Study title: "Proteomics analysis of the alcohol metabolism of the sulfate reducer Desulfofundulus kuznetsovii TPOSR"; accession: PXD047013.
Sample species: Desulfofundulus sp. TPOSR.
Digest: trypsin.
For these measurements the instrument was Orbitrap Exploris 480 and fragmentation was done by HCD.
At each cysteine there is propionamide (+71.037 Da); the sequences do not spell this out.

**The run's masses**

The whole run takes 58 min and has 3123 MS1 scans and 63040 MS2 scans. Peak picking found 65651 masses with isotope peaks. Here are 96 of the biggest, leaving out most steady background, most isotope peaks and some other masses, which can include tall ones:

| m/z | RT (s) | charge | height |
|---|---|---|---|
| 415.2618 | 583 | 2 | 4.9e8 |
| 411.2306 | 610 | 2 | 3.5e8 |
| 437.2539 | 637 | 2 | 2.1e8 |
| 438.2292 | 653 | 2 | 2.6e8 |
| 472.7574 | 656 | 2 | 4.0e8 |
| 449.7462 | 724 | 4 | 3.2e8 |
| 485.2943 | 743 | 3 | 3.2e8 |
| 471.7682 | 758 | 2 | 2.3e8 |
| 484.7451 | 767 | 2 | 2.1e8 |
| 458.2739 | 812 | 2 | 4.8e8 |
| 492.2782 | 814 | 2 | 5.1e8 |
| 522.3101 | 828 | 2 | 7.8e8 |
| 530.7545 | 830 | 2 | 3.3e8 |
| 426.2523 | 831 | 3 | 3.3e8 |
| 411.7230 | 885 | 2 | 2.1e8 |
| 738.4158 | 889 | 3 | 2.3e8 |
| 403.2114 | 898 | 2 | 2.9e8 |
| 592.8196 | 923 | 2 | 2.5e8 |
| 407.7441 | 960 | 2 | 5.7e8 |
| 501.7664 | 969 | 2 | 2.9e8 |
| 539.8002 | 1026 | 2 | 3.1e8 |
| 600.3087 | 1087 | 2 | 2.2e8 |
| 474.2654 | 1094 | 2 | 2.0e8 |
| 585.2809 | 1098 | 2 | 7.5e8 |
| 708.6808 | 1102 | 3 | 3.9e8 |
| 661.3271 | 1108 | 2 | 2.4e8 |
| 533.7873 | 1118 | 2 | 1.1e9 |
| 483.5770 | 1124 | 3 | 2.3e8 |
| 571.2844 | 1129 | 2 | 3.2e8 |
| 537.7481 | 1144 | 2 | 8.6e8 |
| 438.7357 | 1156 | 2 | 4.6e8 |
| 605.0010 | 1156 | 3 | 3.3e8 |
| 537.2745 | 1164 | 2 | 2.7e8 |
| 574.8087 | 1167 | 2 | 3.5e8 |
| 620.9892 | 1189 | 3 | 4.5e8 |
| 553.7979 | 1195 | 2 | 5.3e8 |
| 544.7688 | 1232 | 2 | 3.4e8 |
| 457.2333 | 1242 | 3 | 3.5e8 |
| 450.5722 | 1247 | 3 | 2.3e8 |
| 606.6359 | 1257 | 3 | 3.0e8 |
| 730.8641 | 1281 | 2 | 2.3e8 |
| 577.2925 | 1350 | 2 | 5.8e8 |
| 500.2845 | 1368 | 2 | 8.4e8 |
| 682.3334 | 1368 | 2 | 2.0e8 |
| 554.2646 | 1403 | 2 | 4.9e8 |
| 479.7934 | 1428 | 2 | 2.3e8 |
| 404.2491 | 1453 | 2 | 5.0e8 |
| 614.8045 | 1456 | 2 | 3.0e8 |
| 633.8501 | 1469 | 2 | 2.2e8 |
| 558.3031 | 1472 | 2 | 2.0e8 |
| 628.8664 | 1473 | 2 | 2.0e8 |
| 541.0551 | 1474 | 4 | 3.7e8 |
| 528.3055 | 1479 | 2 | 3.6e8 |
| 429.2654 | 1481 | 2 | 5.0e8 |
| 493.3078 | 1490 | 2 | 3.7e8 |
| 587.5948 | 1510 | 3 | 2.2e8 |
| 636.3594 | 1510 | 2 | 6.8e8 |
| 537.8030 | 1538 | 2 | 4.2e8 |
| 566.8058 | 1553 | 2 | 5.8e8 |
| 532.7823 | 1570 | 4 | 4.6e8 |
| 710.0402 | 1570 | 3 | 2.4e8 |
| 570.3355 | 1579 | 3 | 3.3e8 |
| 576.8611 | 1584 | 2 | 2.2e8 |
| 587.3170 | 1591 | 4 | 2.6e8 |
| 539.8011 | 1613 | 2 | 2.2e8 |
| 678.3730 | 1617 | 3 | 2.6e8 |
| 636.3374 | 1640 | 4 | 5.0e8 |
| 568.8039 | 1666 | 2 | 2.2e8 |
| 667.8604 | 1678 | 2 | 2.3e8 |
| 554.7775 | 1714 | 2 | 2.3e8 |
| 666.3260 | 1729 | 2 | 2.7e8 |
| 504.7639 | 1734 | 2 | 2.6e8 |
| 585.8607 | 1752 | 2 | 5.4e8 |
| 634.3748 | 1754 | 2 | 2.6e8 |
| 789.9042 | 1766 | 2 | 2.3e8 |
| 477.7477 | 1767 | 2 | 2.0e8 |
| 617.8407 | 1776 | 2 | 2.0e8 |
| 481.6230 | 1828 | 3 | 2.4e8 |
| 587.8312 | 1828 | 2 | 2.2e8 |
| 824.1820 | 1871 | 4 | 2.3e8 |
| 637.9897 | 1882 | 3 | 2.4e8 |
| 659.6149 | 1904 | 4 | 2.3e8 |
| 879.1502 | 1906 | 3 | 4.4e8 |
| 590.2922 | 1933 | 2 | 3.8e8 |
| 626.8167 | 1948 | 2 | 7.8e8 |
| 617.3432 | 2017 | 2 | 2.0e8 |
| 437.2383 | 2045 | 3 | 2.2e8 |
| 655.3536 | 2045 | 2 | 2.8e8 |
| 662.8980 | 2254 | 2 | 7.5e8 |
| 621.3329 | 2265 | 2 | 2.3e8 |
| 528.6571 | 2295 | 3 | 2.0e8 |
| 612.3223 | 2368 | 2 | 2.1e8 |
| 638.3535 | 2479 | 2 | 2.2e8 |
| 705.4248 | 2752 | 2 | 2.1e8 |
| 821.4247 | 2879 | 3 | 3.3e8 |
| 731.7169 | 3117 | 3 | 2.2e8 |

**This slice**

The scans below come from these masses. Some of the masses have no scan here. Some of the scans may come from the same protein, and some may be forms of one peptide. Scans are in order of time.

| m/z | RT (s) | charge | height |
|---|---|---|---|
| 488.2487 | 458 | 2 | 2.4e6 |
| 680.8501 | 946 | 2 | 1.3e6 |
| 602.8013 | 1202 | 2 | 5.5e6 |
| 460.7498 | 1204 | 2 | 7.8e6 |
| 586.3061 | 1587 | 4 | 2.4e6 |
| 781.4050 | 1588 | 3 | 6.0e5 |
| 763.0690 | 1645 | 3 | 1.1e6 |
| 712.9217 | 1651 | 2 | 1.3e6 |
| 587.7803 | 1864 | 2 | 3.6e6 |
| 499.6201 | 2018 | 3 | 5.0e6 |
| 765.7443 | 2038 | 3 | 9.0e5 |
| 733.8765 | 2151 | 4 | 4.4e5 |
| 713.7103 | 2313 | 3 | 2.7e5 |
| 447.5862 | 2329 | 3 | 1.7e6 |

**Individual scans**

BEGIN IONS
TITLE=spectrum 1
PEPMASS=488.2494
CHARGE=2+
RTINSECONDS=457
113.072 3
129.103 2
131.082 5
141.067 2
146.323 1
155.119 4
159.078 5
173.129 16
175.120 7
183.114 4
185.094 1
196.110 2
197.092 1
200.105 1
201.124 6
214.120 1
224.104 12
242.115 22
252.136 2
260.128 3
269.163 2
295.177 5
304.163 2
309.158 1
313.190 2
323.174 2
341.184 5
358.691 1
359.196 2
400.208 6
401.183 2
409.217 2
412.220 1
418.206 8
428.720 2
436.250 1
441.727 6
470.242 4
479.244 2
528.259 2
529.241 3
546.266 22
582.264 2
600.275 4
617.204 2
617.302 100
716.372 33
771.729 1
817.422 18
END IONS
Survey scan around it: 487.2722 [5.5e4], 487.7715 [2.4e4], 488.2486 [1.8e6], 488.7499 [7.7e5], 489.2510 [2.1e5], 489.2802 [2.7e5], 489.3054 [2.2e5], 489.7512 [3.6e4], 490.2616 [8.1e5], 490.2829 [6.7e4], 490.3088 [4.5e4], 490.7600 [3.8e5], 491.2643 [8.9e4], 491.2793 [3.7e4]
Fragment assignments: [(175.12, "y1"), (304.16, "y2"), (418.21, "y3"), (546.27, "y4"), (617.30, "y5"), (309.16, "y5^2+"), (716.37, "y6"), (358.69, "y6^2+"), (817.42, "y7"), (409.22, "y7^2+"), (159.08, "b2"), (260.13, "b3"), (359.20, "b4"), (401.18, "y3-NH3"), (528.26, "y4-H2O"), (529.24, "y4-NH3"), (600.28, "y5-NH3"), (400.21, "y7-H2O^2+"), (141.07, "b2-H2O"), (242.12, "b3-H2O"), (341.18, "b4-H2O"), (412.22, "b5-H2O"), (131.08, "a2"), (479.24, "prec-H2O^2+"), (173.13, "int. TV-CO"), (183.11, "int. TV-H2O"), (200.11, "int. AQ"), (201.12, "int. TV")]
Putative peptide: GTTVAQNER
Probability correct: 99%
Source protein: Radical SAM superfamily enzyme YgiQ, UPF0313 family (SAMN02745219_03348, A0A1M6M6W0, Desulfofundulus thermosubterraneus)

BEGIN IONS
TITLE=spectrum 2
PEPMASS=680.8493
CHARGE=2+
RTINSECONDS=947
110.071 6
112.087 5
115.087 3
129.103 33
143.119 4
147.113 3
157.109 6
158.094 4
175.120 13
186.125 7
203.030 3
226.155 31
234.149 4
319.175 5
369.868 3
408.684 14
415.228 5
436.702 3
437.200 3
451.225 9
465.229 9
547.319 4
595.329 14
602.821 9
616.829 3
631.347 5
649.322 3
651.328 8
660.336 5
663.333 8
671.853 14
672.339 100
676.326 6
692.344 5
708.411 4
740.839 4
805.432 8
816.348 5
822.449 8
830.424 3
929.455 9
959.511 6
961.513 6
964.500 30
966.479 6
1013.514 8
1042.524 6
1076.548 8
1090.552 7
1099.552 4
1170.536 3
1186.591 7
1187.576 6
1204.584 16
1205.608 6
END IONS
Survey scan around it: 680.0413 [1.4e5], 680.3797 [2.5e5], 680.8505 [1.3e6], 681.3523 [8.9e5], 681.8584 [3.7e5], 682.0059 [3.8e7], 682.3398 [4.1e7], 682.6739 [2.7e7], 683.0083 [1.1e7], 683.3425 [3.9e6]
Fragment assignments: [(175.12, "y1"), (319.18, "y3"), (708.41, "y6"), (822.45, "y7"), (959.51, "y8"), (1090.55, "y9"), (1204.58, "y10"), (816.35, "b6"), (408.68, "b6^2+"), (929.46, "b7"), (465.23, "b7^2+"), (1042.52, "b8"), (1099.55, "b9"), (1186.59, "b10"), (157.11, "y1-H2O"), (158.09, "y1-NH3"), (415.23, "y4-NH3"), (805.43, "y7-NH3"), (1187.58, "y10-NH3"), (671.85, "prec-H2O^2+"), (672.34, "prec-NH3^2+"), (110.07, "imm H"), (112.09, "imm R-NH3")]
Putative peptide: RNMHNYILGSR
Probability correct: 99%
Source protein: Radical SAM superfamily enzyme YgiQ, UPF0313 family (SAMN02745219_03348, A0A1M6M6W0, Desulfofundulus thermosubterraneus)

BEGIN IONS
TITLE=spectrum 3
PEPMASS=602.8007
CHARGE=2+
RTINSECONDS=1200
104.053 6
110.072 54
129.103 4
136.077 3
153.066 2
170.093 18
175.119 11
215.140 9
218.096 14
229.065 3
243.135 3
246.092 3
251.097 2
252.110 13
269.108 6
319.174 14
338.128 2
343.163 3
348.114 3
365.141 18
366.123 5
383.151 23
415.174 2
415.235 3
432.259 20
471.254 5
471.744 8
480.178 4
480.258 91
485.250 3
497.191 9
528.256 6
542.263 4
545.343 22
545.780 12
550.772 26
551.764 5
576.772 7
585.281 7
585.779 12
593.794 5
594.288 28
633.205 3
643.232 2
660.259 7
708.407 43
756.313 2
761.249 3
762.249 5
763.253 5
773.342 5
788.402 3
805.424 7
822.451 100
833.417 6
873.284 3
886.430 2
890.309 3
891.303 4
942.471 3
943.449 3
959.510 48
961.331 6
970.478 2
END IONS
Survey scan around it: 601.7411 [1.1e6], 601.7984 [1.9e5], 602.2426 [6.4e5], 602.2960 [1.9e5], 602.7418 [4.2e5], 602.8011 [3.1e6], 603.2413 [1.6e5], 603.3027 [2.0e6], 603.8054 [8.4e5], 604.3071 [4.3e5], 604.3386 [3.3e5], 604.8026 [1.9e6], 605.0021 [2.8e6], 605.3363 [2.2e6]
Against scan 2, this peptide measures about 156.10 Da lighter. The peaks in common include that scan's y1, y3, y6, y7 and y8. Moved by the same mass: that scan's b6 to 660.26 (b5 here), b7 to 773.34 (b6 here), b8 to 886.43 (b7 here), b9 to 943.45 (b8 here).
Fragment assignments: [(175.12, "y1"), (319.17, "y3"), (432.26, "y4"), (545.34, "y5"), (708.41, "y6"), (822.45, "y7"), (959.51, "y8"), (480.26, "y8^2+"), (545.78, "y9^2+"), (246.09, "b2"), (383.15, "b3"), (497.19, "b4"), (660.26, "b5"), (773.34, "b6"), (886.43, "b7"), (943.45, "b8"), (415.24, "y4-NH3"), (805.42, "y7-NH3"), (471.25, "y8-H2O^2+"), (471.74, "y8-NH3^2+"), (229.07, "b2-NH3"), (365.14, "b3-H2O"), (366.12, "b3-NH3"), (643.23, "b5-NH3"), (756.31, "b6-NH3"), (218.10, "a2"), (593.79, "prec-H2O^2+"), (594.29, "prec-NH3^2+"), (252.11, "int. HN"), (269.11, "int. MH"), (415.17, "int. HNY"), (528.26, "int. HNYI"), (104.05, "imm M"), (110.07, "imm H"), (136.08, "imm Y")]
Putative peptide: NMHNYILGSR
Probability correct: 99%
Source protein: Radical SAM superfamily enzyme YgiQ, UPF0313 family (SAMN02745219_03348, A0A1M6M6W0, Desulfofundulus thermosubterraneus)

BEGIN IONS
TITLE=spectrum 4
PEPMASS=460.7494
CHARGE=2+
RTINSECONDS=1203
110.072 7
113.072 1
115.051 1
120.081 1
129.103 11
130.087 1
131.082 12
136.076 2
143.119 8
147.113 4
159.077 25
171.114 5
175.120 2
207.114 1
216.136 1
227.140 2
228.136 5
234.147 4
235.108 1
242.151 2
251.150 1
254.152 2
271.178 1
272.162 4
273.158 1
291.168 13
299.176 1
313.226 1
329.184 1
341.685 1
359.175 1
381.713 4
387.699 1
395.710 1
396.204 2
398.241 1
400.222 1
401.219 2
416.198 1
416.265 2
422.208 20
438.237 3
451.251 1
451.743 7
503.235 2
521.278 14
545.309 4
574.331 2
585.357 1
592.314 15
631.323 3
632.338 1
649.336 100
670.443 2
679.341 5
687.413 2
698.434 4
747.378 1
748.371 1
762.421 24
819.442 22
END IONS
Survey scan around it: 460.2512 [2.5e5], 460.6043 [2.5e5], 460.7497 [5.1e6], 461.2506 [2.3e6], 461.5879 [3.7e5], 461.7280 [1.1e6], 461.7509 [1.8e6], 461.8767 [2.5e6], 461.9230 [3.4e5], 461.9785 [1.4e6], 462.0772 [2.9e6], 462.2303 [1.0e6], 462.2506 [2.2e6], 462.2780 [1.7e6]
Fragment assignments: [(147.11, "y1"), (234.15, "y2"), (291.17, "y3"), (422.21, "y4"), (521.28, "y5"), (592.31, "y6"), (649.34, "y7"), (762.42, "y8"), (381.71, "y8^2+"), (819.44, "y9"), (159.08, "b2"), (272.16, "b3"), (329.18, "b4"), (400.22, "b5"), (129.10, "y1-H2O"), (130.09, "y1-NH3"), (216.14, "y2-H2O"), (273.16, "y3-H2O"), (631.32, "y7-H2O"), (401.22, "y9-H2O^2+"), (254.15, "b3-H2O"), (131.08, "a2"), (451.74, "prec-H2O^2+"), (143.12, "int. GL-CO"), (171.11, "int. GL"), (228.14, "int. GLG"), (242.15, "int. LGA"), (359.18, "int. GAVM")]
Putative peptide: TGLGAVMGSK
Probability correct: 99%
Source protein: Aldehyde:ferredoxin oxidoreductase (SAMN02745219_01158, A0A1M6EA87, Desulfofundulus thermosubterraneus)

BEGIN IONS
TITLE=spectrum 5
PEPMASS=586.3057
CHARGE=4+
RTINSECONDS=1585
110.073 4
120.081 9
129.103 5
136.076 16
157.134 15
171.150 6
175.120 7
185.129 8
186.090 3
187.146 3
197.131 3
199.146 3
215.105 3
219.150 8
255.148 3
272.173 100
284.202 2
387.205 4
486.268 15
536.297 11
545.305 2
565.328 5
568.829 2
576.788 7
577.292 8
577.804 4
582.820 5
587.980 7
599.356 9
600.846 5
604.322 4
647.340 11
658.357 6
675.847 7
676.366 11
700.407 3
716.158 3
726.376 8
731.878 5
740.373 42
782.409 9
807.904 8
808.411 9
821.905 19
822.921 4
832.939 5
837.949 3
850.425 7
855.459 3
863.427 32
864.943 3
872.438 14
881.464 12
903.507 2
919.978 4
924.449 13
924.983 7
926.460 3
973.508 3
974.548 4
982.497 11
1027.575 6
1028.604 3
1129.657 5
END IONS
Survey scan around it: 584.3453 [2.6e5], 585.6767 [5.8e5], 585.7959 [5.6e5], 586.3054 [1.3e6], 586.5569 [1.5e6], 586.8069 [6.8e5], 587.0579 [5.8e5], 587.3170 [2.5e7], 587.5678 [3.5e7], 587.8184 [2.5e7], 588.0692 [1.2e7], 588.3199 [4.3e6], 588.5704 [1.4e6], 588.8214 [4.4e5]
Fragment assignments: [(175.12, "y1"), (272.17, "y2"), (387.21, "y3"), (486.27, "y4"), (599.36, "y5"), (700.41, "y6"), (186.09, "b2"), (1027.58, "b10"), (582.82, "b11^2+"), (647.34, "b12^2+"), (675.85, "b13^2+"), (740.37, "b14^2+"), (821.91, "b15^2+"), (872.44, "b16^2+"), (255.15, "y2-NH3"), (863.43, "b16-H2O^2+"), (919.98, "b17-H2O^2+"), (197.13, "int. PV"), (215.11, "int. VD"), (110.07, "imm H"), (120.08, "imm F"), (136.08, "imm Y")]
Putative peptide: GQLRPVGFTAHEGEYTIVDPR
Probability correct: 99%
Source protein: Radical SAM superfamily enzyme YgiQ, UPF0313 family (SAMN02745219_03348, A0A1M6M6W0, Desulfofundulus thermosubterraneus)

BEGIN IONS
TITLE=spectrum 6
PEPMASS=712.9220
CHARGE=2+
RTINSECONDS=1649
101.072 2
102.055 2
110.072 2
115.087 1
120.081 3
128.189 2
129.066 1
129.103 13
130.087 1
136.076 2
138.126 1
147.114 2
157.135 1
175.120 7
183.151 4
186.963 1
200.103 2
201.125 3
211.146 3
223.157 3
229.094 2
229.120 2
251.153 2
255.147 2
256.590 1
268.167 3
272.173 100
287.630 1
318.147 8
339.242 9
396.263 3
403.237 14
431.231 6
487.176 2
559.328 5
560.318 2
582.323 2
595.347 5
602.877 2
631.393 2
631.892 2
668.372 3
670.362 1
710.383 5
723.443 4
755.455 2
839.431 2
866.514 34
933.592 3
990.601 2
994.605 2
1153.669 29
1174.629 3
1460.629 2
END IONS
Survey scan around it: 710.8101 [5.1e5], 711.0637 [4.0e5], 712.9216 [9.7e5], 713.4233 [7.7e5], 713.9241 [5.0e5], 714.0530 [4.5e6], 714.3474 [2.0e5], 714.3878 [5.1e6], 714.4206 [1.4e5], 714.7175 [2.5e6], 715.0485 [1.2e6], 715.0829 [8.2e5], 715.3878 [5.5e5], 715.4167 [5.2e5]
Fragment assignments: [(175.12, "y1"), (272.17, "y2"), (866.51, "y8"), (994.61, "y9"), (602.88, "y11^2+"), (631.39, "y12^2+"), (318.15, "b3"), (431.23, "b4"), (559.33, "b5"), (755.46, "b7"), (1153.67, "b11"), (255.15, "y2-NH3"), (403.24, "a4"), (183.15, "int. PL-CO"), (201.13, "int. ID-CO"), (211.15, "int. PL"), (229.12, "int. ID"), (268.17, "int. GPL"), (339.24, "int. PLK"), (396.26, "int. GPLK"), (595.35, "int. PVGLID"), (136.08, "imm Y"), (631.89, "y12^2+ isotope")]
Putative peptide: YGPLKPVGLIDPR
Probability correct: 99%
Source protein: Methylenetetrahydrofolate--tRNA-(uracil-5-)-methyltransferase TrmFO (trmFO, A0A1M6EXW7, Desulfofundulus thermosubterraneus)

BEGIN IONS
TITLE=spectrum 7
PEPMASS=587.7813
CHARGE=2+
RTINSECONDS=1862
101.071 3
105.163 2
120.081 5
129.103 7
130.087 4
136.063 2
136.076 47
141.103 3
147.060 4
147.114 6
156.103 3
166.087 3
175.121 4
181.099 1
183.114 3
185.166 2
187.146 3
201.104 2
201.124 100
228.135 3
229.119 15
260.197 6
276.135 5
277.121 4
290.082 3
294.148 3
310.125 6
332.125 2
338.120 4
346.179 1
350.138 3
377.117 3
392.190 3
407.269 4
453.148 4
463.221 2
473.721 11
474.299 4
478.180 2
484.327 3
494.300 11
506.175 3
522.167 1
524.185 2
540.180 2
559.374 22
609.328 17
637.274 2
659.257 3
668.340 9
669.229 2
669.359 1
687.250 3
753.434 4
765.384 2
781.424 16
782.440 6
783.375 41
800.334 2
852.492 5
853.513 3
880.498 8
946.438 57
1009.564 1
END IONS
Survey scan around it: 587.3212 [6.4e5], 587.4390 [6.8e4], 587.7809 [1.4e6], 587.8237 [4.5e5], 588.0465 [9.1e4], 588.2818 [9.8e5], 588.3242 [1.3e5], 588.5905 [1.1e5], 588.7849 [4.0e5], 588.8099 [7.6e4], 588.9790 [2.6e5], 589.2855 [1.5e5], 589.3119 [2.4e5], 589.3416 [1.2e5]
Fragment assignments: [(147.11, "y1"), (260.20, "y2"), (407.27, "y3"), (494.30, "y4"), (609.33, "y5"), (783.38, "y6"), (392.19, "y6^2+"), (946.44, "y7"), (473.72, "y7^2+"), (229.12, "b2"), (129.10, "y1-H2O"), (130.09, "y1-NH3"), (201.12, "a2"), (290.08, "int. CD"), (310.13, "int. YC-CO"), (332.13, "int. DSF-H2O"), (338.12, "int. YC"), (350.14, "int. DSF"), (377.12, "int. CDS"), (453.15, "int. YCD"), (463.22, "int. DSFL"), (524.19, "int. CDSF"), (540.18, "int. YCDS"), (120.08, "imm F"), (136.08, "imm Y")]
Putative peptide: DIYCDSFLK
Probability correct: 99%
Source protein: Methyltetrahydrofolate--corrinoid methyltransferase (GFC01_12460, A0A6N7ISZ0, Desulfofundulus thermobenzoicus)

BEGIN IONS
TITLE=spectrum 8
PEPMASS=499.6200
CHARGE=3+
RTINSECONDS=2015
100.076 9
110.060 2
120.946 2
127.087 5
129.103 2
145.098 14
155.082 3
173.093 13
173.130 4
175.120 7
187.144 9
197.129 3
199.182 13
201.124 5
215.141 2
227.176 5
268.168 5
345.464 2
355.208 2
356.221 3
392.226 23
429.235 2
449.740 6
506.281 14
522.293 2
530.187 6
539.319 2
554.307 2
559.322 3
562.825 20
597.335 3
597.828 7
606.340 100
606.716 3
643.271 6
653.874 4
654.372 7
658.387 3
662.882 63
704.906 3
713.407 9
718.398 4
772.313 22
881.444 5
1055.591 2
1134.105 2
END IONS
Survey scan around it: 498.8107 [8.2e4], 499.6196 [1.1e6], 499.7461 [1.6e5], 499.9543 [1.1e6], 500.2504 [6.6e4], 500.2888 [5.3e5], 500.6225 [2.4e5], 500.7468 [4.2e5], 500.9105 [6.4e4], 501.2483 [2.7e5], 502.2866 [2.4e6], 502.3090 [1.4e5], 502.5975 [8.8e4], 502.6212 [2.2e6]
Fragment assignments: [(175.12, "y1"), (539.32, "y4"), (392.23, "y6^2+"), (449.74, "y7^2+"), (506.28, "y8^2+"), (562.83, "y9^2+"), (606.34, "y10^2+"), (662.88, "y11^2+"), (713.41, "y12^2+"), (173.09, "b2"), (522.29, "y4-NH3"), (881.44, "y7-NH3"), (554.31, "y9-NH3^2+"), (597.34, "y10-H2O^2+"), (597.83, "y10-NH3^2+"), (653.87, "y11-H2O^2+"), (654.37, "y11-NH3^2+"), (155.08, "b2-H2O"), (268.17, "b3-H2O"), (145.10, "a2"), (173.13, "int. IS-CO"), (187.14, "int. TI-CO"), (197.13, "int. TI-H2O"), (199.18, "int. LL-CO"), (201.12, "int. IS"), (215.14, "int. TI"), (227.18, "int. LL"), (429.24, "int. SLLD")]
Putative peptide: ATISLLDMIAHRR
Probability correct: 99%
Source protein: Aldehyde:ferredoxin oxidoreductase (SAMN02745219_01158, A0A1M6EA87, Desulfofundulus thermosubterraneus)

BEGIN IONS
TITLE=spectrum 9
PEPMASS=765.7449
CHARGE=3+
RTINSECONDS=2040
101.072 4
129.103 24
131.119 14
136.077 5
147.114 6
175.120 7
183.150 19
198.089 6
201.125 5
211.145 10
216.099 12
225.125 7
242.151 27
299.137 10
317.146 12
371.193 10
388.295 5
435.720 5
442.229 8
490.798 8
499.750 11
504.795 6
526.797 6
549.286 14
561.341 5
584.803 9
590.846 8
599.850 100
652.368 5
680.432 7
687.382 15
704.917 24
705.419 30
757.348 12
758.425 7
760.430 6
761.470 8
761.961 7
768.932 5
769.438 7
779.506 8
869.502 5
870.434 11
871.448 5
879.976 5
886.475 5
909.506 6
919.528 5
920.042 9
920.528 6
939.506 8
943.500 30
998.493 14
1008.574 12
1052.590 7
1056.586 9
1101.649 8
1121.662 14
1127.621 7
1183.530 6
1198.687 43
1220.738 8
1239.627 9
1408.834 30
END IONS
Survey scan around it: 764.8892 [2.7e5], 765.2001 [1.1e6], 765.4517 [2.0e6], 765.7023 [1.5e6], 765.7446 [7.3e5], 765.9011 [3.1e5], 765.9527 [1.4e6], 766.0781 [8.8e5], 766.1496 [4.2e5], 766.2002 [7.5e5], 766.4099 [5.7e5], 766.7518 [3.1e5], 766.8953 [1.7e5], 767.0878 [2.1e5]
Fragment assignments: [(175.12, "y1"), (687.38, "y6"), (758.43, "y7"), (886.48, "y8"), (943.50, "y9"), (1056.59, "y10"), (1127.62, "y11"), (757.35, "b7"), (870.43, "b8"), (435.72, "b8^2+"), (998.49, "b9"), (499.75, "b9^2+"), (549.29, "b10^2+"), (584.80, "b11^2+"), (1239.63, "b12"), (101.07, "imm Q")]
Putative peptide: RELGDDAIQVAAIGQAGENLVR
Probability correct: 99%
Source protein: Aldehyde:ferredoxin oxidoreductase (SAMN02745219_01158, A0A1M6EA87, Desulfofundulus thermosubterraneus)
Probably co-isolated: LQEAPIKEVLVTNTIPIPPEKMIDKIK, 4+, precursor 765.20. Ions: y1 147.11, b2 242.15, b3 371.19, y3 388.30, b4 442.23, b6 652.37, b8 909.51, b9 1008.57, b10 1121.66, y10 1198.69, y12 1408.83

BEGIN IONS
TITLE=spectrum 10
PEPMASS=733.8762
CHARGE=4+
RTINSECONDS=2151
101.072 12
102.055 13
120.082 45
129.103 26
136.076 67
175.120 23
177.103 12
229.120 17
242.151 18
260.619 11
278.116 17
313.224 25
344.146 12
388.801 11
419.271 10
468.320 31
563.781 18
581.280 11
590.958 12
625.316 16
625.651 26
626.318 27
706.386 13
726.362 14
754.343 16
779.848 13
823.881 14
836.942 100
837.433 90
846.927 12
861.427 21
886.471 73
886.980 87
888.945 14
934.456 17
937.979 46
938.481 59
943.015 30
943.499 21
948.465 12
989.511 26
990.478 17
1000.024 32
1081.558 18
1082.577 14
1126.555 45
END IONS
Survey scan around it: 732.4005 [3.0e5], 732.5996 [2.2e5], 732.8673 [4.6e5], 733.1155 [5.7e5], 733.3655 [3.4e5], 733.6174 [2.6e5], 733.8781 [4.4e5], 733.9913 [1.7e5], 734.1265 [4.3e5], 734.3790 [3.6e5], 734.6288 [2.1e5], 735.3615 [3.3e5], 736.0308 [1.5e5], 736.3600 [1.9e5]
Fragment assignments: [(175.12, "y1"), (861.43, "y6"), (989.51, "y7"), (836.94, "y13^2+"), (886.47, "y14^2+"), (943.02, "y15^2+"), (1000.02, "y16^2+"), (1081.56, "y17^2+"), (726.36, "y11-NH3^2+"), (754.34, "b8-NH3"), (101.07, "a1"), (102.06, "imm E"), (120.08, "imm F"), (136.08, "imm Y"), (886.98, "y14^2+ isotope")]
Putative peptide: QDNAAGTLYNLVGFQTHLKWDEQKR
Probability correct: 90%
Source protein: Methylenetetrahydrofolate--tRNA-(uracil-5-)-methyltransferase TrmFO (trmFO, A0A1M6EXW7, Desulfofundulus thermosubterraneus)

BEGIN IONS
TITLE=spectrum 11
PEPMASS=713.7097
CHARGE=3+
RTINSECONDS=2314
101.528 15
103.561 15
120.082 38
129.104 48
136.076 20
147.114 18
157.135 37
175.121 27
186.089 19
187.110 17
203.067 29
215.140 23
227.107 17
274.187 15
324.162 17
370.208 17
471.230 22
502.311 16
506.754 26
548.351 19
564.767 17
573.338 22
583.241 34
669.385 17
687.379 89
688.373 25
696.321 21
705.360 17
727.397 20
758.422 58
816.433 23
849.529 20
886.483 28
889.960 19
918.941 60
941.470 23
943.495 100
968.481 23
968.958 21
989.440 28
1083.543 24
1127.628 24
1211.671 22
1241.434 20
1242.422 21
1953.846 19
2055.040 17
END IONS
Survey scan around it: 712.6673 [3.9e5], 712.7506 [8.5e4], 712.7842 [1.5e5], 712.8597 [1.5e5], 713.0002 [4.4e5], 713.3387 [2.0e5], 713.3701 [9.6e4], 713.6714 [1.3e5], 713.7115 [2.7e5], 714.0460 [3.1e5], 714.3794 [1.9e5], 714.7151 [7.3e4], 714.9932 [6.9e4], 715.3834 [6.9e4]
Against scan 9, this peptide measures about 156.11 Da lighter. The peaks in common include that scan's y1, y6, y7, y8 and y11. Moved by the same mass: scan 9's b12 to 1083.54 (b11 here).
Fragment assignments: [(175.12, "y1"), (274.19, "y2"), (687.38, "y6"), (758.42, "y7"), (886.48, "y8"), (1127.63, "y11"), (941.47, "b9"), (1083.54, "b11"), (583.24, "b6-H2O"), (696.32, "b7-H2O"), (215.14, "a2")]
Putative peptide: ELGDDAIQVAAIGQAGENLVR
Probability correct: 90%
Source protein: Aldehyde:ferredoxin oxidoreductase (SAMN02745219_01158, A0A1M6EA87, Desulfofundulus thermosubterraneus)

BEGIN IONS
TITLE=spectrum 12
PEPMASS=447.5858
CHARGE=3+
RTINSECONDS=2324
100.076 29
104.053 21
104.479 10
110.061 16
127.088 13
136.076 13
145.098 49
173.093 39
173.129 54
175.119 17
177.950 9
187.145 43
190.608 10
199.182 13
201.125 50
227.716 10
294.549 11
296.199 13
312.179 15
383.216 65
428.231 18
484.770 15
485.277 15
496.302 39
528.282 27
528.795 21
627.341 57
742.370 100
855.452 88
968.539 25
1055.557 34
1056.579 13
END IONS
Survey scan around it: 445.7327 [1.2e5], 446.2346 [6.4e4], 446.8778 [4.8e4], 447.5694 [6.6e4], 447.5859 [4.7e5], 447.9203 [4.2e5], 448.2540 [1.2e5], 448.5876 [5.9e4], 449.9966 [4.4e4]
Against scan 8, the neutral mass is about 156.10 Da lighter. The peaks in common include that scan's b2 and y1. Moved by the same mass, divided by the ion's charge: that scan's y4 to 383.22 (y3 here), y8^2+ to 428.23 (y7^2+ here), y9^2+ to 484.77 (y8^2+ here), y10^2+ to 528.28 (y9^2+ here).
Fragment assignments: [(175.12, "y1"), (312.18, "y2"), (383.22, "y3"), (496.30, "y4"), (627.34, "y5"), (742.37, "y6"), (855.45, "y7"), (428.23, "y7^2+"), (968.54, "y8"), (484.77, "y8^2+"), (1055.56, "y9"), (528.28, "y9^2+"), (173.09, "b2"), (145.10, "a2"), (173.13, "int. IS-CO"), (201.13, "int. IS"), (104.05, "imm M"), (485.28, "y8^2+ isotope")]
Putative peptide: ATISLLDMIAHR
Probability correct: 99%
Source protein: Aldehyde:ferredoxin oxidoreductase (SAMN02745219_01158, A0A1M6EA87, Desulfofundulus thermosubterraneus)

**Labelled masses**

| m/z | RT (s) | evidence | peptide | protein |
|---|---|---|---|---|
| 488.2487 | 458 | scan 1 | GTTVAQNER | Radical SAM superfamily enzyme YgiQ, UPF0313 family (A0A1M6M6W0) |
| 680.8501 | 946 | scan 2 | RNMHNYILGSR | Radical SAM superfamily enzyme YgiQ, UPF0313 family (A0A1M6M6W0) |
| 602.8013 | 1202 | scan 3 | NMHNYILGSR | Radical SAM superfamily enzyme YgiQ, UPF0313 family (A0A1M6M6W0) |
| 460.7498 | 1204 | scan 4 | TGLGAVMGSK | Aldehyde:ferredoxin oxidoreductase (A0A1M6EA87) |
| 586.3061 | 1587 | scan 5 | GQLRPVGFTAHEGEYTIVDPR | Radical SAM superfamily enzyme YgiQ, UPF0313 family (A0A1M6M6W0) |
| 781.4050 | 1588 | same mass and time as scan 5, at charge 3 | GQLRPVGFTAHEGEYTIVDPR | Radical SAM superfamily enzyme YgiQ, UPF0313 family (A0A1M6M6W0) |
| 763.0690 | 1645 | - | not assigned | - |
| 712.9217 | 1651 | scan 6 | YGPLKPVGLIDPR | trmFO |
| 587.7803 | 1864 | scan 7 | DIYCDSFLK | Methyltetrahydrofolate--corrinoid methyltransferase (A0A6N7ISZ0) |
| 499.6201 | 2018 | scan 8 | ATISLLDMIAHRR | Aldehyde:ferredoxin oxidoreductase (A0A1M6EA87) |
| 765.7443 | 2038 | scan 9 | RELGDDAIQVAAIGQAGENLVR | Aldehyde:ferredoxin oxidoreductase (A0A1M6EA87) |
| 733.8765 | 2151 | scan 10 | QDNAAGTLYNLVGFQTHLKWDEQKR | trmFO |
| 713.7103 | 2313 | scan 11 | ELGDDAIQVAAIGQAGENLVR | Aldehyde:ferredoxin oxidoreductase (A0A1M6EA87) |
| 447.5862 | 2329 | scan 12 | ATISLLDMIAHR | Aldehyde:ferredoxin oxidoreductase (A0A1M6EA87) |

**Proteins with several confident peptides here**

- Scans 1, 2, 3 and 5: 4 peptides of Radical SAM superfamily enzyme YgiQ, UPF0313 family (SAMN02745219_03348, A0A1M6M6W0, Desulfofundulus thermosubterraneus). These scans cover residues 193-203, 325-333 and 404-424 of its 533 residues.
- Scans 4, 8, 9, 11 and 12: 5 peptides of Aldehyde:ferredoxin oxidoreductase (SAMN02745219_01158, A0A1M6EA87, Desulfofundulus thermosubterraneus). These scans cover residues 151-172, 187-196 and 382-394 of its 650 residues.
- Scans 6 and 10: 2 peptides of Methylenetetrahydrofolate--tRNA-(uracil-5-)-methyltransferase TrmFO (trmFO, A0A1M6EXW7, Desulfofundulus thermosubterraneus). These scans cover residues 242-254 and 267-291 of its 447 residues.